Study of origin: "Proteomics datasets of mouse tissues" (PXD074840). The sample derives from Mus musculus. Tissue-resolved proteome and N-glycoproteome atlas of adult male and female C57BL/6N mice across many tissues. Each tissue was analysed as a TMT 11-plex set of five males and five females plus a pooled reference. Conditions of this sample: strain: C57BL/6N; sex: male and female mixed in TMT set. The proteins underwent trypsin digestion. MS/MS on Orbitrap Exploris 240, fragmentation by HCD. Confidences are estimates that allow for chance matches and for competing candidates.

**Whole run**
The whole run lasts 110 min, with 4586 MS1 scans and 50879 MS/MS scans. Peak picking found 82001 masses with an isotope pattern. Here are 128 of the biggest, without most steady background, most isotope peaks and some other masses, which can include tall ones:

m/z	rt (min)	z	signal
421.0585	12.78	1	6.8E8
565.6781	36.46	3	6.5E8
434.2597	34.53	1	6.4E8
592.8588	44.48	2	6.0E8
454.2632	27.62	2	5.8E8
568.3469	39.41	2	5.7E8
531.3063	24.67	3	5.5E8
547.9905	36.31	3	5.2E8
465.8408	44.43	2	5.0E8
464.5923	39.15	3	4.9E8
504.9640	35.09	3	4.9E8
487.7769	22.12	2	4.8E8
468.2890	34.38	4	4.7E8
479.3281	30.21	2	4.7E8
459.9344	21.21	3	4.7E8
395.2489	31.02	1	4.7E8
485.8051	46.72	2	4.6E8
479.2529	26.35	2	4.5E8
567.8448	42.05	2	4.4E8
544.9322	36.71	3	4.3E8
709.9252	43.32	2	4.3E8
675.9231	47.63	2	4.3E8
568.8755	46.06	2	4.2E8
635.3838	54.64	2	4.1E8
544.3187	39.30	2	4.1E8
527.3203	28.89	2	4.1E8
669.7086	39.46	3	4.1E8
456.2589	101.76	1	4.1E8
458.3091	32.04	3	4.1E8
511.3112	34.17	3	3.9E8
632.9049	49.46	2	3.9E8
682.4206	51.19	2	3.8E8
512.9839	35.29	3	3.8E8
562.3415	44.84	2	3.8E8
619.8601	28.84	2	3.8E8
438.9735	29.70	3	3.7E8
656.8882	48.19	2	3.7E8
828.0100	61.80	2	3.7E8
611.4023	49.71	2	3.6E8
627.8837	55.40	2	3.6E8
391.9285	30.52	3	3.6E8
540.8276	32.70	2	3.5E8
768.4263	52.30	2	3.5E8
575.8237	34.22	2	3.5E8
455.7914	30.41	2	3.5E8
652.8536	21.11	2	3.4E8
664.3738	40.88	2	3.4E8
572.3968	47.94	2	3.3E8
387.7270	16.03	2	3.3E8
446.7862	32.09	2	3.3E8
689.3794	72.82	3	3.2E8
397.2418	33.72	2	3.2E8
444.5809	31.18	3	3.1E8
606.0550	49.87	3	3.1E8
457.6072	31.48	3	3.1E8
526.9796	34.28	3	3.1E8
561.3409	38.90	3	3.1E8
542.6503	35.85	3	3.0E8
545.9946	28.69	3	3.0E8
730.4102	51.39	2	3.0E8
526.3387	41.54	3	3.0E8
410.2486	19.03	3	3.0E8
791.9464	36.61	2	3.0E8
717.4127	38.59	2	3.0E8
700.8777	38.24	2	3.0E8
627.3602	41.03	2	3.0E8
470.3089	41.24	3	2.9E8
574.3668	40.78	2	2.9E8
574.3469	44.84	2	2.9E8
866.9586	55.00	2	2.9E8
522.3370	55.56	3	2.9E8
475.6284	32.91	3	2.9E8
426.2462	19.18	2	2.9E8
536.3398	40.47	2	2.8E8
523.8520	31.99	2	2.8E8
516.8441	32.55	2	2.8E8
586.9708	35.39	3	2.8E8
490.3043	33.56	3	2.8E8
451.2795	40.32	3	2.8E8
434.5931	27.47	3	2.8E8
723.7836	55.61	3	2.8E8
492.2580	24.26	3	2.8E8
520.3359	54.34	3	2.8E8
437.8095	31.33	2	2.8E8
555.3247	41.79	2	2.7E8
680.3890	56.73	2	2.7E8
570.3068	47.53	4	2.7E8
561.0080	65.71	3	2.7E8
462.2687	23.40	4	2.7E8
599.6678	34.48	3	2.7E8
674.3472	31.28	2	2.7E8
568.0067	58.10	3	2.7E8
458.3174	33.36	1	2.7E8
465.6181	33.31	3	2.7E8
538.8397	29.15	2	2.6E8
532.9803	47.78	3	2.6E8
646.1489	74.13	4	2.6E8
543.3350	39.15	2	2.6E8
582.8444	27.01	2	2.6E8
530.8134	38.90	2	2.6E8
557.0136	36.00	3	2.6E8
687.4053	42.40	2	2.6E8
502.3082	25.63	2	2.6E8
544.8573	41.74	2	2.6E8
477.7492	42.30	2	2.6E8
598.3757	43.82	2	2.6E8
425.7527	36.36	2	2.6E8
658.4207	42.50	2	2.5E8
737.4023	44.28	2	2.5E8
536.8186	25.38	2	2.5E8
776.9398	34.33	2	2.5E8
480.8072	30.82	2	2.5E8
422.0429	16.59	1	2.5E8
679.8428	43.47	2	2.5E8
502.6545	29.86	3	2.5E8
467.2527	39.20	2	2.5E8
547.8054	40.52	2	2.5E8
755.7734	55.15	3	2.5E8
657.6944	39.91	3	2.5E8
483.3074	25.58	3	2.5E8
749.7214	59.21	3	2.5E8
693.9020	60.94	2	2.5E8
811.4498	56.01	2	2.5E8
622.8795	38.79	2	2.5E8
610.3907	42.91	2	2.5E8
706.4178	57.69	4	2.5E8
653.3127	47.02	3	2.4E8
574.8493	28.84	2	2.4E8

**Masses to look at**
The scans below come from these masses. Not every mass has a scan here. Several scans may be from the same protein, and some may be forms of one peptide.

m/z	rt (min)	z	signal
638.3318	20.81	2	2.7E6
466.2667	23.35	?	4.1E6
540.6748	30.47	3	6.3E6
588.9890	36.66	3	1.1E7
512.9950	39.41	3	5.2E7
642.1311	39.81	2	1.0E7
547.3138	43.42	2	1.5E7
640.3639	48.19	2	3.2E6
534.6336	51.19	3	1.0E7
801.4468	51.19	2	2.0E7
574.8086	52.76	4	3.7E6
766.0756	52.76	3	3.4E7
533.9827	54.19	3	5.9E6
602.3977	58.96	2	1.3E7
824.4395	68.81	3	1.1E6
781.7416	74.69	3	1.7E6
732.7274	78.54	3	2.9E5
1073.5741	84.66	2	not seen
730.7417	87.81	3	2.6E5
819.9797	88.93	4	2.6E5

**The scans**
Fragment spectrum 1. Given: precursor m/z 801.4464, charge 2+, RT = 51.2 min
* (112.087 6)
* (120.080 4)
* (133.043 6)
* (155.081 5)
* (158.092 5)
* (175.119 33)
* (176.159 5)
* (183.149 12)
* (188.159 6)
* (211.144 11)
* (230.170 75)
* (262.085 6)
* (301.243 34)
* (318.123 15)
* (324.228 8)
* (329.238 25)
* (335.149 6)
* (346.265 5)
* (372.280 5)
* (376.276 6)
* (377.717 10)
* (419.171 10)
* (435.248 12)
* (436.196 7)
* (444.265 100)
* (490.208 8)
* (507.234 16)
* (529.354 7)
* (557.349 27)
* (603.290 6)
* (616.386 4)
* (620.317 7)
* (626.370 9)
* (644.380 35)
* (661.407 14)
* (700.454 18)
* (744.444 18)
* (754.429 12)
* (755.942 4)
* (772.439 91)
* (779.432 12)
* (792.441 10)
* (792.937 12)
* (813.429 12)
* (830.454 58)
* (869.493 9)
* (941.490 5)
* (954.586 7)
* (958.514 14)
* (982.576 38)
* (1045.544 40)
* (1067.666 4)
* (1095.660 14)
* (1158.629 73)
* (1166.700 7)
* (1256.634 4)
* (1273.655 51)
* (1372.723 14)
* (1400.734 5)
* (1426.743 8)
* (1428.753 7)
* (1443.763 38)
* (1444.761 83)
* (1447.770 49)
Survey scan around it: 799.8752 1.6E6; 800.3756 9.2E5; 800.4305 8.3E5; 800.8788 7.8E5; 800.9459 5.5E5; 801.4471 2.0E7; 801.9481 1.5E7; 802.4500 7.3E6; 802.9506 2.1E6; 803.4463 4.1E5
What it could be:
1. [+229.1629]-VDLSQPLIATC[+57.0215]R (prob. 99%)
Protein: Thiosulfate sulfurtransferase (Tst, P52196)
Fragment matches: {"112.087": "R-NH3 immonium", "133.043": "C(cam) immonium", "158.092": "y1-NH3+", "175.119": "y1+", "183.149": "internal PL-CO", "211.144": "internal PL", "230.170": "tag ion", "262.085": "internal TC[+57.0215]", "301.243": "a1+", "318.123": "y2-NH3+", "324.228": "internal PLI", "329.238": "b1+", "335.149": "y2+", "419.171": "y3-NH3+", "436.196": "y3+", "444.265": "b2+", "490.208": "y4-NH3+", "507.234": "y4+", "529.354": "a3+", "557.349": "b3+", "603.290": "y5-NH3+", "616.386": "a4+", "620.317": "y5+", "626.370": "b4-H2O+", "644.380": "b4+", "744.444": "a5+", "754.429": "b5-H2O+", "772.439": "b5+", "792.441": "prec-H2O++", "792.937": "prec-NH3++", "813.429": "y7-NH3+", "830.454": "y7+", "869.493": "b6+", "941.490": "y8-NH3+", "954.586": "a7+", "958.514": "y8+", "982.576": "b7+", "1045.544": "y9+", "1067.666": "a8+", "1095.660": "b8+", "1158.629": "y10+", "1166.700": "b9+", "1256.634": "y11-NH3+", "1273.655": "y11+"}

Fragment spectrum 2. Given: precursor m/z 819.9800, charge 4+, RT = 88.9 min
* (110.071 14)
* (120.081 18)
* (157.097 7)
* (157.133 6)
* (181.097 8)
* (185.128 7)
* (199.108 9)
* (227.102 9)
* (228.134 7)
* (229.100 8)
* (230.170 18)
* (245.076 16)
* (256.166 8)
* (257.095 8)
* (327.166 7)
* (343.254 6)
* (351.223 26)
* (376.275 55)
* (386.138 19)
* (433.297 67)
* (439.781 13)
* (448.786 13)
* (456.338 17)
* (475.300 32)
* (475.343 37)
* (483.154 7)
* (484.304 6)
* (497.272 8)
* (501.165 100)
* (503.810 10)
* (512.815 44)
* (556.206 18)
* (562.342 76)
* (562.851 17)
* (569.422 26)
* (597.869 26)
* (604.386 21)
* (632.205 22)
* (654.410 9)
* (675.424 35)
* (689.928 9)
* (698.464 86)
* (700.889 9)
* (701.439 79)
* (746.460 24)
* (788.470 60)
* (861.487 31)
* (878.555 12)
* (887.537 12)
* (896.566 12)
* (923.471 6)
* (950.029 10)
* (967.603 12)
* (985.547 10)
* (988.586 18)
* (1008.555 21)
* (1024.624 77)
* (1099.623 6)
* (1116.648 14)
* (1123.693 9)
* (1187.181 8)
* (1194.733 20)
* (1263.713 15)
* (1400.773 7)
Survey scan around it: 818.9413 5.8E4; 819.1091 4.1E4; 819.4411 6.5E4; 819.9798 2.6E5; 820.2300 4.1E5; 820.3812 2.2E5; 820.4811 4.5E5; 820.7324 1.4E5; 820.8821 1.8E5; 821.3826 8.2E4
What it could be:
1. [+229.1629]-LLIEPTAGVALAAVLSQHFQTVSPEVK[+229.1629] (prob. 99%)
Protein: Serine racemase (Srr, Q9QZX7)
Fragment matches: {"110.071": "H immonium", "120.081": "F immonium", "157.097": "internal GV", "157.133": "internal AL-CO", "181.097": "internal PT-H2O", "185.128": "internal AL", "199.108": "internal PT", "227.102": "internal EP", "228.134": "internal AGV", "230.170": "tag ion", "256.166": "internal ALA", "327.166": "internal PTAG", "343.254": "b1+", "351.223": "y4++", "376.275": "y1+", "456.338": "b2+", "475.343": "y2+", "497.272": "internal PTAGVA", "569.422": "b3+", "604.386": "y3+", "698.464": "b4+", "700.889": "y10++", "701.439": "y4+", "788.470": "y5+", "878.555": "b6-H2O+", "887.537": "y6+", "896.566": "b6+", "950.029": "y15++", "967.603": "b7+", "985.547": "y16++", "988.586": "y7+", "1024.624": "b8+", "1099.623": "y8-NH3+", "1116.648": "y8+", "1123.693": "b9+", "1187.181": "b21-NH3++", "1194.733": "b10+", "1263.713": "y9+", "1400.773": "y10+"}

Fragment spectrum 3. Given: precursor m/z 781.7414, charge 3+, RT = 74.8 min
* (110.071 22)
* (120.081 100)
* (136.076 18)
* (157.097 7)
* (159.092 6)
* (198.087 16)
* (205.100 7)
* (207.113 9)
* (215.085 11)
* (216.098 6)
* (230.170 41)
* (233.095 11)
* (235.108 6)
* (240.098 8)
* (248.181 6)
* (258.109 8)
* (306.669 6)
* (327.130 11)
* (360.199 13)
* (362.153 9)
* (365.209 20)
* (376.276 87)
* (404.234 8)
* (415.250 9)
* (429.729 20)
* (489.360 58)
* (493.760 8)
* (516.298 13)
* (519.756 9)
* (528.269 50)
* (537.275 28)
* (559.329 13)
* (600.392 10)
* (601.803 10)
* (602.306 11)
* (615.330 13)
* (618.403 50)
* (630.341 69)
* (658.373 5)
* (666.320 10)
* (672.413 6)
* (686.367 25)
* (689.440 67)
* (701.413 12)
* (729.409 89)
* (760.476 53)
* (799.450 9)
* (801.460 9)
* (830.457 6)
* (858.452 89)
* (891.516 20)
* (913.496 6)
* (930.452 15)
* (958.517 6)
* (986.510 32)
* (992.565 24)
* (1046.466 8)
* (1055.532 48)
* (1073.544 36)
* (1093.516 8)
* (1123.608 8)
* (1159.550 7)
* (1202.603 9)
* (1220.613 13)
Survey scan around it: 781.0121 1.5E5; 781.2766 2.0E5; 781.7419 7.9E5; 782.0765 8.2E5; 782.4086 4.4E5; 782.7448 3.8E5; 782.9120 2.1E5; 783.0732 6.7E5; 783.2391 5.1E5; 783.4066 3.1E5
What it could be:
1. [+229.1629]-NATNVEQSFMTMAAEIK[+229.1629] (prob. 99%)
Protein: Ras-related protein Rab-1A (Rab1a, P62821)
Fragment matches: {"120.081": "F immonium", "198.087": "internal TN-H2O", "205.100": "internal MT-CO", "207.113": "internal SF-CO", "215.085": "internal MT-H2O", "216.098": "internal TN", "230.170": "tag ion", "233.095": "internal MT", "235.108": "internal SF", "240.098": "internal EQ-H2O", "258.109": "internal EQ", "376.276": "y1+", "415.250": "b2+", "489.360": "y2+", "516.298": "b3+", "600.392": "y3-H2O+", "618.403": "y3+", "630.341": "b4+", "672.413": "y4-NH3+", "689.440": "y4+", "701.413": "a5+", "729.409": "b5+", "760.476": "y5+", "830.457": "a6+", "858.452": "b6+", "891.516": "y6+", "958.517": "a7+", "986.510": "b7+", "992.565": "y7+", "1055.532": "b8-H2O+", "1073.544": "b8+", "1123.608": "y8+", "1202.603": "b9-H2O+", "1220.613": "b9+"}

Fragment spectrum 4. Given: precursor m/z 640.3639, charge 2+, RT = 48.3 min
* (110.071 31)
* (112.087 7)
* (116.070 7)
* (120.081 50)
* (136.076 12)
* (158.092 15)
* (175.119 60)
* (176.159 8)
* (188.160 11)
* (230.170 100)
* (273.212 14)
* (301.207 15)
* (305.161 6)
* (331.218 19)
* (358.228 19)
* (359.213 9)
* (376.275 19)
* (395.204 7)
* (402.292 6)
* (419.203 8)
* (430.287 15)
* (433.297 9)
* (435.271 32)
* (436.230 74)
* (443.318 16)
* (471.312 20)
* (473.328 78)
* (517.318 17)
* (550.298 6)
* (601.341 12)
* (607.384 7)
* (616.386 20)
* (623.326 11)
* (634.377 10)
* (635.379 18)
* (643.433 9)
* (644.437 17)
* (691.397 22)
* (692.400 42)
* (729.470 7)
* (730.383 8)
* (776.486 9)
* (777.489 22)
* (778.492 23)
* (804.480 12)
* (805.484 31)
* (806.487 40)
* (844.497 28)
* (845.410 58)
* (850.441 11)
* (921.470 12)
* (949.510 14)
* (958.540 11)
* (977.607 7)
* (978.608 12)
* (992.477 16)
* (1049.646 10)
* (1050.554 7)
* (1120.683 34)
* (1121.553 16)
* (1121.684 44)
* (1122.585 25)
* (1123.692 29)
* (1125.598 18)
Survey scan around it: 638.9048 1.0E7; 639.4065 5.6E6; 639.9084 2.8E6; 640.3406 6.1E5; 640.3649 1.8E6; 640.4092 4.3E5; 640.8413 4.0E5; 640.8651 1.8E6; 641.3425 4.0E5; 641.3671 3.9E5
What it could be:
1. [+229.1629]-TVSVLN[+0.9840]GGFR (prob. 99%)
Protein: Thiosulfate sulfurtransferase (Tst, P52196)
Fragment matches: {"112.087": "R-NH3 immonium", "120.081": "F immonium", "158.092": "y1-NH3+", "175.119": "y1+", "230.170": "tag ion", "305.161": "y2-NH3+", "331.218": "b1+", "402.292": "a2+", "419.203": "y4-NH3+", "430.287": "b2+", "436.230": "y4+", "517.318": "b3+", "616.386": "b4+", "729.470": "b5+", "844.497": "b6+", "850.441": "y8+", "949.510": "y9+", "958.540": "b8+"}

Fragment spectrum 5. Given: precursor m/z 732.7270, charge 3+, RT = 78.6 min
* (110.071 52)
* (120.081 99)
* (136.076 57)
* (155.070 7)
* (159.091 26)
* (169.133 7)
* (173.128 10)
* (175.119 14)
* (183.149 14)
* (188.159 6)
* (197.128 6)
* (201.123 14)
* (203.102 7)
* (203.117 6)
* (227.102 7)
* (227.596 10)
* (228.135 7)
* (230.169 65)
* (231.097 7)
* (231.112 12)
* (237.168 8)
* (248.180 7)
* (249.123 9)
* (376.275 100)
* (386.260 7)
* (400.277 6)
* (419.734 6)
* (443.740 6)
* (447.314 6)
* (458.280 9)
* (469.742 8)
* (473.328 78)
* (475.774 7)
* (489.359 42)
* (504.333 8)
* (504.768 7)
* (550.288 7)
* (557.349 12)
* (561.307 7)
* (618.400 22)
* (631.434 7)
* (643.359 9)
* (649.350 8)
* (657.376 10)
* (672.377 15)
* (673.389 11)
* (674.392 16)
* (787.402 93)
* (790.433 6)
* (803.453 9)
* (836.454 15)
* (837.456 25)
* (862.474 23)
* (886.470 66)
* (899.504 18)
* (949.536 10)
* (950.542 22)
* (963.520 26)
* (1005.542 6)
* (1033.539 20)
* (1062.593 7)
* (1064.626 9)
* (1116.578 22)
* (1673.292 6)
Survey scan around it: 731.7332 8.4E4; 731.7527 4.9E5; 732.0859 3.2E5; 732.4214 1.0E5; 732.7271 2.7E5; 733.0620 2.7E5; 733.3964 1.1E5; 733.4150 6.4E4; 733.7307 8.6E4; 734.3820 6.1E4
What it could be:
1. [+229.1629]-DLVDDVFTVTEDEIK[+229.1629] (prob. 99%)
Protein: Serine racemase (Srr, Q9QZX7)
Fragment matches: {"120.081": "F immonium", "173.128": "internal TV-CO", "201.123": "internal TV", "203.102": "internal TE-CO", "230.169": "tag ion", "231.097": "internal TE", "231.112": "internal FT-H2O", "249.123": "internal FT", "376.275": "y1+", "458.280": "b2+", "489.359": "y2+", "557.349": "b3+", "618.400": "y3+", "672.377": "b4+", "787.402": "b5+", "862.474": "y5+", "886.470": "b6+", "963.520": "y6+", "1005.542": "a7+", "1033.539": "b7+", "1062.593": "y7+", "1116.578": "b8-H2O+"}

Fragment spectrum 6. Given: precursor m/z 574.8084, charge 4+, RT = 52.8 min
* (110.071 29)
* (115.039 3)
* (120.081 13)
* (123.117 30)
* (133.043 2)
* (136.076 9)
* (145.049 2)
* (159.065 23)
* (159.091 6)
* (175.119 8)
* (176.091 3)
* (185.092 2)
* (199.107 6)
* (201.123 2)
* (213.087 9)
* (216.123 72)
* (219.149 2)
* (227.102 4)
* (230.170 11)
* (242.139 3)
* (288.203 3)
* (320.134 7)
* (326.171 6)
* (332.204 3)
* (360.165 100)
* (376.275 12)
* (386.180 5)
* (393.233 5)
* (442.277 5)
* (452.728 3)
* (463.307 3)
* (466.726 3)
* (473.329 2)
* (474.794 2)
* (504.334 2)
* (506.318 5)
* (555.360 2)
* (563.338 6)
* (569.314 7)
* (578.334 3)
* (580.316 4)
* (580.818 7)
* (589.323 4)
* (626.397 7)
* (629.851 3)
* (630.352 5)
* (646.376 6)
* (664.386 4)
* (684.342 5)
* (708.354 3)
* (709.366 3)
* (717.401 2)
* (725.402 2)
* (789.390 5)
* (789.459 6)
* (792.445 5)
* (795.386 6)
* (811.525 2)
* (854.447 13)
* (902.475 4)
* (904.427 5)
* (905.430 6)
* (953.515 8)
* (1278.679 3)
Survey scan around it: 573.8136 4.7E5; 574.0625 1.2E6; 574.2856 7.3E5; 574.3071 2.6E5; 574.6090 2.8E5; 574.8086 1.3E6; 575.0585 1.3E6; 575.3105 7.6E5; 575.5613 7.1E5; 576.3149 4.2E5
What it could be:
1. [+229.1629]-YLGTQPEPDIVGLDSGHIR (prob. 99%)
Protein: Thiosulfate sulfurtransferase (Tst, P52196)
Fragment matches: {"110.071": "H immonium", "136.076": "Y immonium", "175.119": "y1+", "230.170": "tag ion", "288.203": "y2+", "326.171": "internal PDI", "393.233": "b1+", "506.318": "b2+", "563.338": "b3+", "569.314": "y5+", "646.376": "b4-H2O+", "664.386": "b4+", "684.342": "y6+", "792.445": "b5+", "854.447": "y8+", "953.515": "y9+", "1278.679": "y12+"}

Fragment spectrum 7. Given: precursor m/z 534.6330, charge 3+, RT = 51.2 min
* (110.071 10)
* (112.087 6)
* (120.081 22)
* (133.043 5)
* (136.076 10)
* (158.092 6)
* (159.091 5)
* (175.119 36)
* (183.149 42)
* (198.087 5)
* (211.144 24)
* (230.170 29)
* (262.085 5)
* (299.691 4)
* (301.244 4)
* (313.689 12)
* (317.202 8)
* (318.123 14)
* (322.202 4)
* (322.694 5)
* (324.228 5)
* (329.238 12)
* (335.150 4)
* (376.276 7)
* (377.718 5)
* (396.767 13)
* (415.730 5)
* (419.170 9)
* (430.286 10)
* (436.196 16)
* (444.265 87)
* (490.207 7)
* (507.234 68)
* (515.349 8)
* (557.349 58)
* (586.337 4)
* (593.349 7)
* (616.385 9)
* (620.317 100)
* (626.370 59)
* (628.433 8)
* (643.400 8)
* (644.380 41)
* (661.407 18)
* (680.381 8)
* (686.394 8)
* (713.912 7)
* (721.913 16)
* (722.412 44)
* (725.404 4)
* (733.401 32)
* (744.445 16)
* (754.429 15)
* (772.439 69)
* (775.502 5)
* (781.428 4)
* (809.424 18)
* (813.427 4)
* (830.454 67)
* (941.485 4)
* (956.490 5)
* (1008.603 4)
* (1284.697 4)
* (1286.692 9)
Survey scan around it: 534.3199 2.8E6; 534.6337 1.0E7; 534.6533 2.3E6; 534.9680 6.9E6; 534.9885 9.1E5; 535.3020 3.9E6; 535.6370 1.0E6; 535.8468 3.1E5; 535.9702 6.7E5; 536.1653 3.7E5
The same neutral mass as scan 1, at another charge and at about the same time. Recurring here: scan 1's b4+, b5+, y1+, y2+, y3+, y4+, y5+ and y7+.
What it could be:
1. [+229.1629]-VDLSQPLIATC[+57.0215]R (prob. 99%)
Protein: Thiosulfate sulfurtransferase (Tst, P52196)
Fragment matches: {"112.087": "R-NH3 immonium", "133.043": "C(cam) immonium", "158.092": "y1-NH3+", "175.119": "y1+", "183.149": "internal PL-CO", "211.144": "internal PL", "230.170": "tag ion", "262.085": "internal TC[+57.0215]", "301.244": "a1+", "318.123": "y2-NH3+", "324.228": "internal PLI", "329.238": "b1+", "335.150": "y2+", "415.730": "y7++", "419.170": "y3-NH3+", "436.196": "y3+", "444.265": "b2+", "490.207": "y4-NH3+", "507.234": "y4+", "557.349": "b3+", "616.385": "a4+", "620.317": "y5+", "626.370": "b4-H2O+", "644.380": "b4+", "733.401": "y6+", "744.445": "a5+", "754.429": "b5-H2O+", "772.439": "b5+", "813.427": "y7-NH3+", "830.454": "y7+", "941.485": "y8-NH3+"}

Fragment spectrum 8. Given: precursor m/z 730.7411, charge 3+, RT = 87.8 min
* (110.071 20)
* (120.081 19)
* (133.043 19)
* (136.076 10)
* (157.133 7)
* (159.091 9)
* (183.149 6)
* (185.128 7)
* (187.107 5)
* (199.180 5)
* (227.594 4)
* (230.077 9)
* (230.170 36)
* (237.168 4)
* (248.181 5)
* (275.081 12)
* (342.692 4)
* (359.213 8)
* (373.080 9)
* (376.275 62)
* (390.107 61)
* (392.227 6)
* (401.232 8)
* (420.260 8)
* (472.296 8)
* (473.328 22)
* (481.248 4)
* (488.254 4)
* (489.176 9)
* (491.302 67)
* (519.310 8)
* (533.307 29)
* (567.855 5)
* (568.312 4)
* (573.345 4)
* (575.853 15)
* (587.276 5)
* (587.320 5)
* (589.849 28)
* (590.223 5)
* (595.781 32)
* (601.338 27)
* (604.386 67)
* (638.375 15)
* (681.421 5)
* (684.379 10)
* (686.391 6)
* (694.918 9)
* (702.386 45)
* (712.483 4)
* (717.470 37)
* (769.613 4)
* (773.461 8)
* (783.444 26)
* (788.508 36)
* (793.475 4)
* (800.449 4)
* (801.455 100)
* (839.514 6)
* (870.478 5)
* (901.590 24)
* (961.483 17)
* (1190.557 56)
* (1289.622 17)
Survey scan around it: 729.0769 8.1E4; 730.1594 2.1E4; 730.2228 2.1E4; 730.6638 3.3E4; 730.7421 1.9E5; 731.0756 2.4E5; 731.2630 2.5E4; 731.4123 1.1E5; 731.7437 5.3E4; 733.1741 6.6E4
What it could be:
1. [+229.1629]-ELETVC[+57.0215]NDVLALLDK[+229.1629] (prob. 99%)
Protein: 14-3-3 protein eta (Ywhah, P68510)
Fragment matches: {"133.043": "C(cam) immonium", "157.133": "internal LA-CO", "185.128": "internal LA", "230.077": "internal ND", "230.170": "tag ion", "275.081": "internal C[+57.0215]N", "359.213": "b1+", "376.275": "y1+", "390.107": "internal C[+57.0215]ND", "472.296": "b2+", "489.176": "internal VC[+57.0215]ND", "491.302": "y2+", "573.345": "a3+", "601.338": "b3+", "604.386": "y3+", "684.379": "b4-H2O+", "702.386": "b4+", "717.470": "y4+", "773.461": "a5+", "783.444": "b5-H2O+", "788.508": "y5+", "801.455": "b5+", "901.590": "y6+", "961.483": "b6+", "1190.557": "b8+", "1289.622": "b9+"}

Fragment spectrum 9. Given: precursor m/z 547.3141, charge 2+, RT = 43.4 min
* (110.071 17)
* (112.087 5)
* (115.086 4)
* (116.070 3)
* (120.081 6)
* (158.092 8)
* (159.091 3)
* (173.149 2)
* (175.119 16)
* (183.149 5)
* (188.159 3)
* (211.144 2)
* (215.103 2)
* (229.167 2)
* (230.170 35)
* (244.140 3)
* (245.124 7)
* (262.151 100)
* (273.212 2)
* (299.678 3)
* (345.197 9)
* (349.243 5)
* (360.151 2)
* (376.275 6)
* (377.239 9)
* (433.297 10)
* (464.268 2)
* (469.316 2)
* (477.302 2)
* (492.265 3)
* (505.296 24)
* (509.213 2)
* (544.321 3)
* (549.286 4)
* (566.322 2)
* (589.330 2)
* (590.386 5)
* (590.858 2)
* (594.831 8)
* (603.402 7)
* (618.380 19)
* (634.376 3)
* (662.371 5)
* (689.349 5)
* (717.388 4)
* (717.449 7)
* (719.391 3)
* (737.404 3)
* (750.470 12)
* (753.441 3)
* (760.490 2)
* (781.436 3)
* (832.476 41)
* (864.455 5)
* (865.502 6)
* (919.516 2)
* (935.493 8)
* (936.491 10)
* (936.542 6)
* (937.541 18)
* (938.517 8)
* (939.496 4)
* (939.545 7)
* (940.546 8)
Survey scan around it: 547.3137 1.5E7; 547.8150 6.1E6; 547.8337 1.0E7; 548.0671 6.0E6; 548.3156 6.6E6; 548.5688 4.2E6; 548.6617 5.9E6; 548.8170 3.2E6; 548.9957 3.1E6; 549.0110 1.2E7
What it could be:
1. [+229.1629]-FQLVDSR (prob. 99%)
Protein: Thiosulfate sulfurtransferase (Tst, P52196)
Fragment matches: {"112.087": "R-NH3 immonium", "120.081": "F immonium", "158.092": "y1-NH3+", "175.119": "y1+", "215.103": "internal VD", "230.170": "tag ion", "244.140": "y2-H2O+", "245.124": "y2-NH3+", "262.151": "y2+", "349.243": "a1+", "360.151": "y3-NH3+", "377.239": "b1+", "477.302": "a2+", "505.296": "b2+", "589.330": "y5+", "590.386": "a3+", "618.380": "b3+", "717.388": "y6+", "717.449": "b4+", "832.476": "b5+", "919.516": "b6+"}

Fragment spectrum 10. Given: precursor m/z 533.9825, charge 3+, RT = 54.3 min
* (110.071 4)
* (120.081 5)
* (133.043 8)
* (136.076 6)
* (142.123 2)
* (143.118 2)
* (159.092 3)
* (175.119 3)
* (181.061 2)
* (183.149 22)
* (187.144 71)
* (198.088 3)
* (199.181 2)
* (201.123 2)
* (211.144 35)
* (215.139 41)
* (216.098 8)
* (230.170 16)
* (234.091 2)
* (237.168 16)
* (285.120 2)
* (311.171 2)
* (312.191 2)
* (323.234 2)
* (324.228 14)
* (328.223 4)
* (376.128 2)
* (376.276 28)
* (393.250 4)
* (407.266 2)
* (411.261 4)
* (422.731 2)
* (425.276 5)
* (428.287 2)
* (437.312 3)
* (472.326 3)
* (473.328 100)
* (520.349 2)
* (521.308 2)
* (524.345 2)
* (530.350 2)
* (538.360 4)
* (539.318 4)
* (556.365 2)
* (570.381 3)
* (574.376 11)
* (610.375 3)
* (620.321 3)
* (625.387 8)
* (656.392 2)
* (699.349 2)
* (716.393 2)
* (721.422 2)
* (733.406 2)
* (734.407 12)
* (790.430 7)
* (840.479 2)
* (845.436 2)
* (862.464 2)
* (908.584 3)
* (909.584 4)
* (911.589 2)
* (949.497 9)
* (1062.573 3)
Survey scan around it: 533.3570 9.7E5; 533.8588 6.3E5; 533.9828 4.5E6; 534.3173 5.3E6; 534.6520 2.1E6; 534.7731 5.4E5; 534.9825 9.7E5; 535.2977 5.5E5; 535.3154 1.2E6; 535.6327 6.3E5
What it could be: none found

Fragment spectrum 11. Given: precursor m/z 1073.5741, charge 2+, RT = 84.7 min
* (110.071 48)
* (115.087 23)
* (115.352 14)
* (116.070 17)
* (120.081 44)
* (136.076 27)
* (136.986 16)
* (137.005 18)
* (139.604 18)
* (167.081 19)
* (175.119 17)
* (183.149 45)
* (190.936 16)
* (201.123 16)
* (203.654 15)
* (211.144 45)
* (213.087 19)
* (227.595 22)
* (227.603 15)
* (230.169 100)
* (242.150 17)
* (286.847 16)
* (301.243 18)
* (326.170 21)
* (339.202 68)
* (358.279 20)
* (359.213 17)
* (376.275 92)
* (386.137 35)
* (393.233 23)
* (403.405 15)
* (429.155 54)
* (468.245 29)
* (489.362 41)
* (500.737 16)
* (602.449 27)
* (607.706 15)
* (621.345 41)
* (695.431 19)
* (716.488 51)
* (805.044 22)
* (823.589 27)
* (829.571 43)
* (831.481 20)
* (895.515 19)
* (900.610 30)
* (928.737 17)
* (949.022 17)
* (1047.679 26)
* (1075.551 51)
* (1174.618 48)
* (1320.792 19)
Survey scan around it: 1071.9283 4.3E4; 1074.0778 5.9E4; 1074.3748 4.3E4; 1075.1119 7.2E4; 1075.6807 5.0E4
What it could be:
1. [+42.0106]-MDPLQEANGTFALNLLK[+229.1629] (prob. 99%)
Protein: Serpin B6 (Serpinb6, Q60854)
Fragment matches: {"120.081": "F immonium", "230.169": "tag ion", "326.170": "internal DPL", "339.202": "internal PLQ", "376.275": "y1+", "386.137": "b3+", "468.245": "internal PLQE", "489.362": "y2+", "602.449": "y3+", "716.488": "y4+", "829.571": "y5+", "900.610": "y6+", "1047.679": "y7+"}

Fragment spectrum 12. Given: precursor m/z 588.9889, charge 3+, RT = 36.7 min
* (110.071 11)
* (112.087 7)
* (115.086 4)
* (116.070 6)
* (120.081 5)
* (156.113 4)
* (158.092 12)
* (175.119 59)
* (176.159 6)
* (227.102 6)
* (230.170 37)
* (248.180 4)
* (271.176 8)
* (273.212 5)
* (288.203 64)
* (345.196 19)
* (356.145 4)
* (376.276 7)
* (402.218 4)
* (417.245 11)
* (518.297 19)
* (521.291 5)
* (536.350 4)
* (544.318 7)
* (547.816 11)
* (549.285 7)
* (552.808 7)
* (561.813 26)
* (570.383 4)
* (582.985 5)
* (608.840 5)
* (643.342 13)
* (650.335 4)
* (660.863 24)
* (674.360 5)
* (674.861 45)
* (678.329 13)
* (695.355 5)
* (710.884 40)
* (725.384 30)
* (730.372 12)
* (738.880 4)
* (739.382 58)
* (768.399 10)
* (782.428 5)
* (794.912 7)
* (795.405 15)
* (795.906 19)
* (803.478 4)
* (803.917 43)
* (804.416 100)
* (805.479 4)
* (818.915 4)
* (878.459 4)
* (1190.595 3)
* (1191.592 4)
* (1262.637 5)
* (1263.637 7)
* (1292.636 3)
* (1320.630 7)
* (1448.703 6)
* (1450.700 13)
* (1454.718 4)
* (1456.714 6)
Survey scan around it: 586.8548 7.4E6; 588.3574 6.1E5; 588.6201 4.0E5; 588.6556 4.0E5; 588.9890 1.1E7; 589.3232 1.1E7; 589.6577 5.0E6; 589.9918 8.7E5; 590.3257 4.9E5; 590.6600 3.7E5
What it could be:
1. [+229.1629]-DGFEK[+229.1629]SPEELR (prob. 99%)
Protein: Thiosulfate sulfurtransferase (Tst, P52196)
Fragment matches: {"112.087": "R-NH3 immonium", "120.081": "F immonium", "158.092": "y1-NH3+", "175.119": "y1+", "227.102": "internal PE", "230.170": "tag ion", "271.176": "y2-NH3+", "288.203": "y2+", "345.196": "b1+", "356.145": "internal PEE", "402.218": "b2+", "417.245": "y3+", "518.297": "b5++", "521.291": "a3+", "544.318": "y7++", "549.285": "b3+", "552.808": "b6-H2O++", "561.813": "b6++", "582.985": "prec-H2O+++", "608.840": "y8++", "643.342": "y5+", "650.335": "a4+", "674.861": "b8++", "678.329": "b4+", "710.884": "y10++", "730.372": "y6+", "739.382": "b9++"}

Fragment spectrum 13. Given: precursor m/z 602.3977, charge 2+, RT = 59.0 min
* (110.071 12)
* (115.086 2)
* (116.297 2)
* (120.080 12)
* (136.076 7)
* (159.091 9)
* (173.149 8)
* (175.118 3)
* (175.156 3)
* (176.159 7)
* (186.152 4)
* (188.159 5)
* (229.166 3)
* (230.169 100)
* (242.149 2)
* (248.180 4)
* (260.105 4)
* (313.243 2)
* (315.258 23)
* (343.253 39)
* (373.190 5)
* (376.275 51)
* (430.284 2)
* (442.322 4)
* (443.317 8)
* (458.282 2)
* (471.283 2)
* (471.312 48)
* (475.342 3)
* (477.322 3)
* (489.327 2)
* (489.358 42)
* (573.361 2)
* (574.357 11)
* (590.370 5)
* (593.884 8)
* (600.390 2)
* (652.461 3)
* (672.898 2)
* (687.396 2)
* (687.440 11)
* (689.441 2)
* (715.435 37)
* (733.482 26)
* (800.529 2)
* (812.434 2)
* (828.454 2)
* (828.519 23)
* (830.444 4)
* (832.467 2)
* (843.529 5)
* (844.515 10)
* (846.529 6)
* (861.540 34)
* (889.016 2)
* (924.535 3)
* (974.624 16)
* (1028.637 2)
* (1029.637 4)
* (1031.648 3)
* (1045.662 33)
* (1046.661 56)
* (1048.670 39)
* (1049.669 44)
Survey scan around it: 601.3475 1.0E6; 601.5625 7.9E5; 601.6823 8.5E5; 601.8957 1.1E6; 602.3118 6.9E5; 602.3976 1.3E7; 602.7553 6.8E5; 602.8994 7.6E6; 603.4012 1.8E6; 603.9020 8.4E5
What it could be:
1. [+229.1629]-LAGPFLK[+229.1629] (prob. 80%)
Protein: F-BAR and double SH3 domains protein 1 (Fchsd1, Q6PFY1), if the peptide is right
Fragment matches: {"120.080": "F immonium", "230.169": "tag ion", "315.258": "a1+", "343.253": "b1+", "373.190": "internal AGPF", "376.275": "y1+", "443.317": "a3+", "471.312": "b3+", "489.358": "y2+", "593.884": "prec-NH3++", "687.440": "a5+", "715.435": "b5+", "733.482": "y4+", "828.519": "b6+", "844.515": "y6-NH3+", "861.540": "y6+"}

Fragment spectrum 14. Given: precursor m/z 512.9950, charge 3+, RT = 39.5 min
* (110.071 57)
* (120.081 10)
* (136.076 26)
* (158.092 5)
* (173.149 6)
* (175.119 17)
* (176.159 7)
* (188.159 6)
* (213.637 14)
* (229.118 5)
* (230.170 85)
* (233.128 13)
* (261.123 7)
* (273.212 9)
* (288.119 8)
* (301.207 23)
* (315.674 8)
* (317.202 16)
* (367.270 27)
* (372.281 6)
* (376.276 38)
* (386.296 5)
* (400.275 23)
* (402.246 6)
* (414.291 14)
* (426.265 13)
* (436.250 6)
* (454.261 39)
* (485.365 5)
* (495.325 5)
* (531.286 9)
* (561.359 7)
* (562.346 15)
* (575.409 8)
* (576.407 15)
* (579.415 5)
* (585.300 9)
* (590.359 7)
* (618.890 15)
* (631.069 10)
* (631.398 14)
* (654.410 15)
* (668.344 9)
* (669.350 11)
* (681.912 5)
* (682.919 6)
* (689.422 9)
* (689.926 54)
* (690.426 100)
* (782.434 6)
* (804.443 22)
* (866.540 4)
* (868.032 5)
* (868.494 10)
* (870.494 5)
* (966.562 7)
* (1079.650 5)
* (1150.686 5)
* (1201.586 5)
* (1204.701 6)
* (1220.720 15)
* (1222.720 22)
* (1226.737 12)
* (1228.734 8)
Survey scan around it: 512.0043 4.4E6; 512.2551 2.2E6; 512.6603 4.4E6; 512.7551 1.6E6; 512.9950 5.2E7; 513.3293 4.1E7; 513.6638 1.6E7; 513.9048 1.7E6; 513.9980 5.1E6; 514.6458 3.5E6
What it could be:
1. [+229.1629]-AIFQDK[+229.1629]K[+229.1629] (prob. 99%)
Protein: Thiosulfate sulfurtransferase (Tst, P52196)
Fragment matches: {"120.081": "F immonium", "230.170": "tag ion", "273.212": "a1+", "301.207": "b1+", "367.270": "y2++", "376.276": "y1+", "386.296": "a2+", "414.291": "b2+", "561.359": "b3+", "562.346": "y5++", "618.890": "y6++", "689.422": "b4+", "804.443": "b5+"}
Further peaks fit a co-eluting peptide: [+229.1629]-SHMPYTDAMIHEVQR [z=4] - y1+ 175.119, y3+ 402.246, b2+ 454.261, y4+ 531.286, b3+ 585.300, y5+ 668.344

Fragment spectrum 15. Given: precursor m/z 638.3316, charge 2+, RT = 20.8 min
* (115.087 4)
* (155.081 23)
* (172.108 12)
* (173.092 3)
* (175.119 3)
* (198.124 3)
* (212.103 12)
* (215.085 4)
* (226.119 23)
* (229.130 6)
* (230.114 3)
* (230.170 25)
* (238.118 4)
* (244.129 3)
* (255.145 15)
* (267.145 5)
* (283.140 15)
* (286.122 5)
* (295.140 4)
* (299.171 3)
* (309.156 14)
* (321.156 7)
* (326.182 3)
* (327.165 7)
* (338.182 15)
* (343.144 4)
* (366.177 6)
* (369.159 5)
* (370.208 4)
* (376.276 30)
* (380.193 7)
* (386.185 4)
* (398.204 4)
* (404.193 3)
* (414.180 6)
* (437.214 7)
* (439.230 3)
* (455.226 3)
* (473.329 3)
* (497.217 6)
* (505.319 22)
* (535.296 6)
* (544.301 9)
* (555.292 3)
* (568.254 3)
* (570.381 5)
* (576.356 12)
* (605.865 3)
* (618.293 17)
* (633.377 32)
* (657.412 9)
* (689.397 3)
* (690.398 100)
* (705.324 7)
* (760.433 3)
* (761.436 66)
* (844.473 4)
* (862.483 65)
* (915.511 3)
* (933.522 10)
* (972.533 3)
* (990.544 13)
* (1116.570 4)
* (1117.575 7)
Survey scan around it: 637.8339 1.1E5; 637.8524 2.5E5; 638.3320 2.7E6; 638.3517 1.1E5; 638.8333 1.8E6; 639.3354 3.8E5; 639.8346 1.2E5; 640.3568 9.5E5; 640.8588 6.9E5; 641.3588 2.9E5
What it could be:
1. MGPGATAGGAEK[+229.1629] (prob. 99%)
Protein: Ras-related protein Rab-1A (Rab1a, P62821)
Fragment matches: {"155.081": "internal GP", "173.092": "internal AT", "212.103": "internal GPG", "226.119": "internal PGA", "230.114": "internal GAT", "230.170": "tag ion", "244.129": "internal ATA", "283.140": "internal GPGA", "286.122": "b3+", "327.165": "internal PGAT", "343.144": "b4+", "376.276": "y1+", "386.185": "a5+", "398.204": "internal PGATA", "414.180": "b5+", "455.226": "internal PGATAG", "497.217": "b6-H2O+", "505.319": "y2+", "535.296": "y10-H2O++", "544.301": "y10++", "568.254": "b7-H2O+", "576.356": "y3+", "633.377": "y4+", "690.398": "y5+", "761.436": "y6+", "844.473": "y7-H2O+", "862.483": "y7+", "915.511": "y8-H2O+", "933.522": "y8+", "972.533": "y9-H2O+", "990.544": "y9+"}

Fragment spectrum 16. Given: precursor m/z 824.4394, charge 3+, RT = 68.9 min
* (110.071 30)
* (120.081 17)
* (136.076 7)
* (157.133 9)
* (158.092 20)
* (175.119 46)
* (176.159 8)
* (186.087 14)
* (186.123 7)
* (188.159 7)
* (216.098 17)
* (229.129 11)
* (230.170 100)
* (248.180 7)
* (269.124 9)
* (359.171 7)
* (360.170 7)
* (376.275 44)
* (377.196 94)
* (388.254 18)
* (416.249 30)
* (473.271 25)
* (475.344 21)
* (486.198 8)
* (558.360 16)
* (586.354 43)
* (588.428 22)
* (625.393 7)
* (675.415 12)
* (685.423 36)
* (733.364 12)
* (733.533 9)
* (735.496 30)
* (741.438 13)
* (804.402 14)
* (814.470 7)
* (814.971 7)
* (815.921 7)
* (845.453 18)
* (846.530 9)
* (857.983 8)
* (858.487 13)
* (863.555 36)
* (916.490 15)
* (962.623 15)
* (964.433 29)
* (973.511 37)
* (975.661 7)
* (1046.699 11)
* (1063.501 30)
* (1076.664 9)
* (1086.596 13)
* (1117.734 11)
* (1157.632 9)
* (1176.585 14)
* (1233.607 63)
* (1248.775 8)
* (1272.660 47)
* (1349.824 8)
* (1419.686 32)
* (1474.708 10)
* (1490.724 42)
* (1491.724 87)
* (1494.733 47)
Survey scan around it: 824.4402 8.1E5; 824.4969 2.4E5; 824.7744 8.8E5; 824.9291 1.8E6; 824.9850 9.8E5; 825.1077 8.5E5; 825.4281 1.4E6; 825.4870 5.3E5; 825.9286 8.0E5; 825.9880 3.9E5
What it could be:
1. NATNVEQSFMTMAAEIK[+229.1629]K[+229.1629] (prob. 90%)
Protein: Ras-related protein Rab-1A (Rab1a, P62821)
Fragment matches: {"120.081": "F immonium", "158.092": "a2+", "186.087": "b2+", "230.170": "tag ion", "269.124": "b3-H2O+", "376.275": "y1+", "675.415": "y8++", "733.533": "y2+", "814.470": "y10++", "814.971": "y10++ M+1", "857.983": "y11++", "858.487": "y11++ M+1", "975.661": "y4+", "1046.699": "y5+", "1117.734": "y6+", "1248.775": "y7+", "1349.824": "y8+"}

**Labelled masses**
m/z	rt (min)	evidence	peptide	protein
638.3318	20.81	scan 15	MGPGATAGGAEK[+229.1629]	Rab1a
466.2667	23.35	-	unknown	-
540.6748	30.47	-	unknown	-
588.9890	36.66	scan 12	[+229.1629]-DGFEK[+229.1629]SPEELR	Tst
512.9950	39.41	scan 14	[+229.1629]-AIFQDK[+229.1629]K[+229.1629]	Tst
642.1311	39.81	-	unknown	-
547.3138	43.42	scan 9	[+229.1629]-FQLVDSR	Tst
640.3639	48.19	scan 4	[+229.1629]-TVSVLN[+0.9840]GGFR	Tst
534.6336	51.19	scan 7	[+229.1629]-VDLSQPLIATC[+57.0215]R	Tst
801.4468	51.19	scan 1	[+229.1629]-VDLSQPLIATC[+57.0215]R	Tst
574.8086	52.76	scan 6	[+229.1629]-YLGTQPEPDIVGLDSGHIR	Tst
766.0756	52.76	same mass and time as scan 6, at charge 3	[+229.1629]-YLGTQPEPDIVGLDSGHIR	Tst
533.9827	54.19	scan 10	unknown	-
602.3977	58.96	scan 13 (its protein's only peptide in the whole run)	[+229.1629]-LAGPFLK[+229.1629] (uncertain)	Fchsd1, if the peptide is right (rests on one peptide)
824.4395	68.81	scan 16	NATNVEQSFMTMAAEIK[+229.1629]K[+229.1629]	Rab1a
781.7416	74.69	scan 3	[+229.1629]-NATNVEQSFMTMAAEIK[+229.1629]	Rab1a
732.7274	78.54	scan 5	[+229.1629]-DLVDDVFTVTEDEIK[+229.1629]	Srr
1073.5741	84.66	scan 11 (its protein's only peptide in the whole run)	[+42.0106]-MDPLQEANGTFALNLLK[+229.1629]	Serpinb6 (rests on one peptide)
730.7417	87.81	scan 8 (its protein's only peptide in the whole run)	[+229.1629]-ELETVC[+57.0215]NDVLALLDK[+229.1629]	Ywhah (rests on one peptide)
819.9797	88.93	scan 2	[+229.1629]-LLIEPTAGVALAAVLSQHFQTVSPEVK[+229.1629]	Srr

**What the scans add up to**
- Scans 1, 4, 6, 7, 9, 12 and 14: 6 peptides of Thiosulfate sulfurtransferase (Tst, P52196). These scans cover residues 123-132, 177-183, 188-206 and 220-249 of its 297 residues.
- Scans 2 and 5: 2 peptides of Serine racemase (Srr, Q9QZX7). These scans cover residues 254-268 and 280-306 of its 339 residues.
- Scans 3, 15 and 16: 3 peptides of Ras-related protein Rab-1A (Rab1a, P62821). These scans cover residues 157-174 and 176-187 of its 205 residues.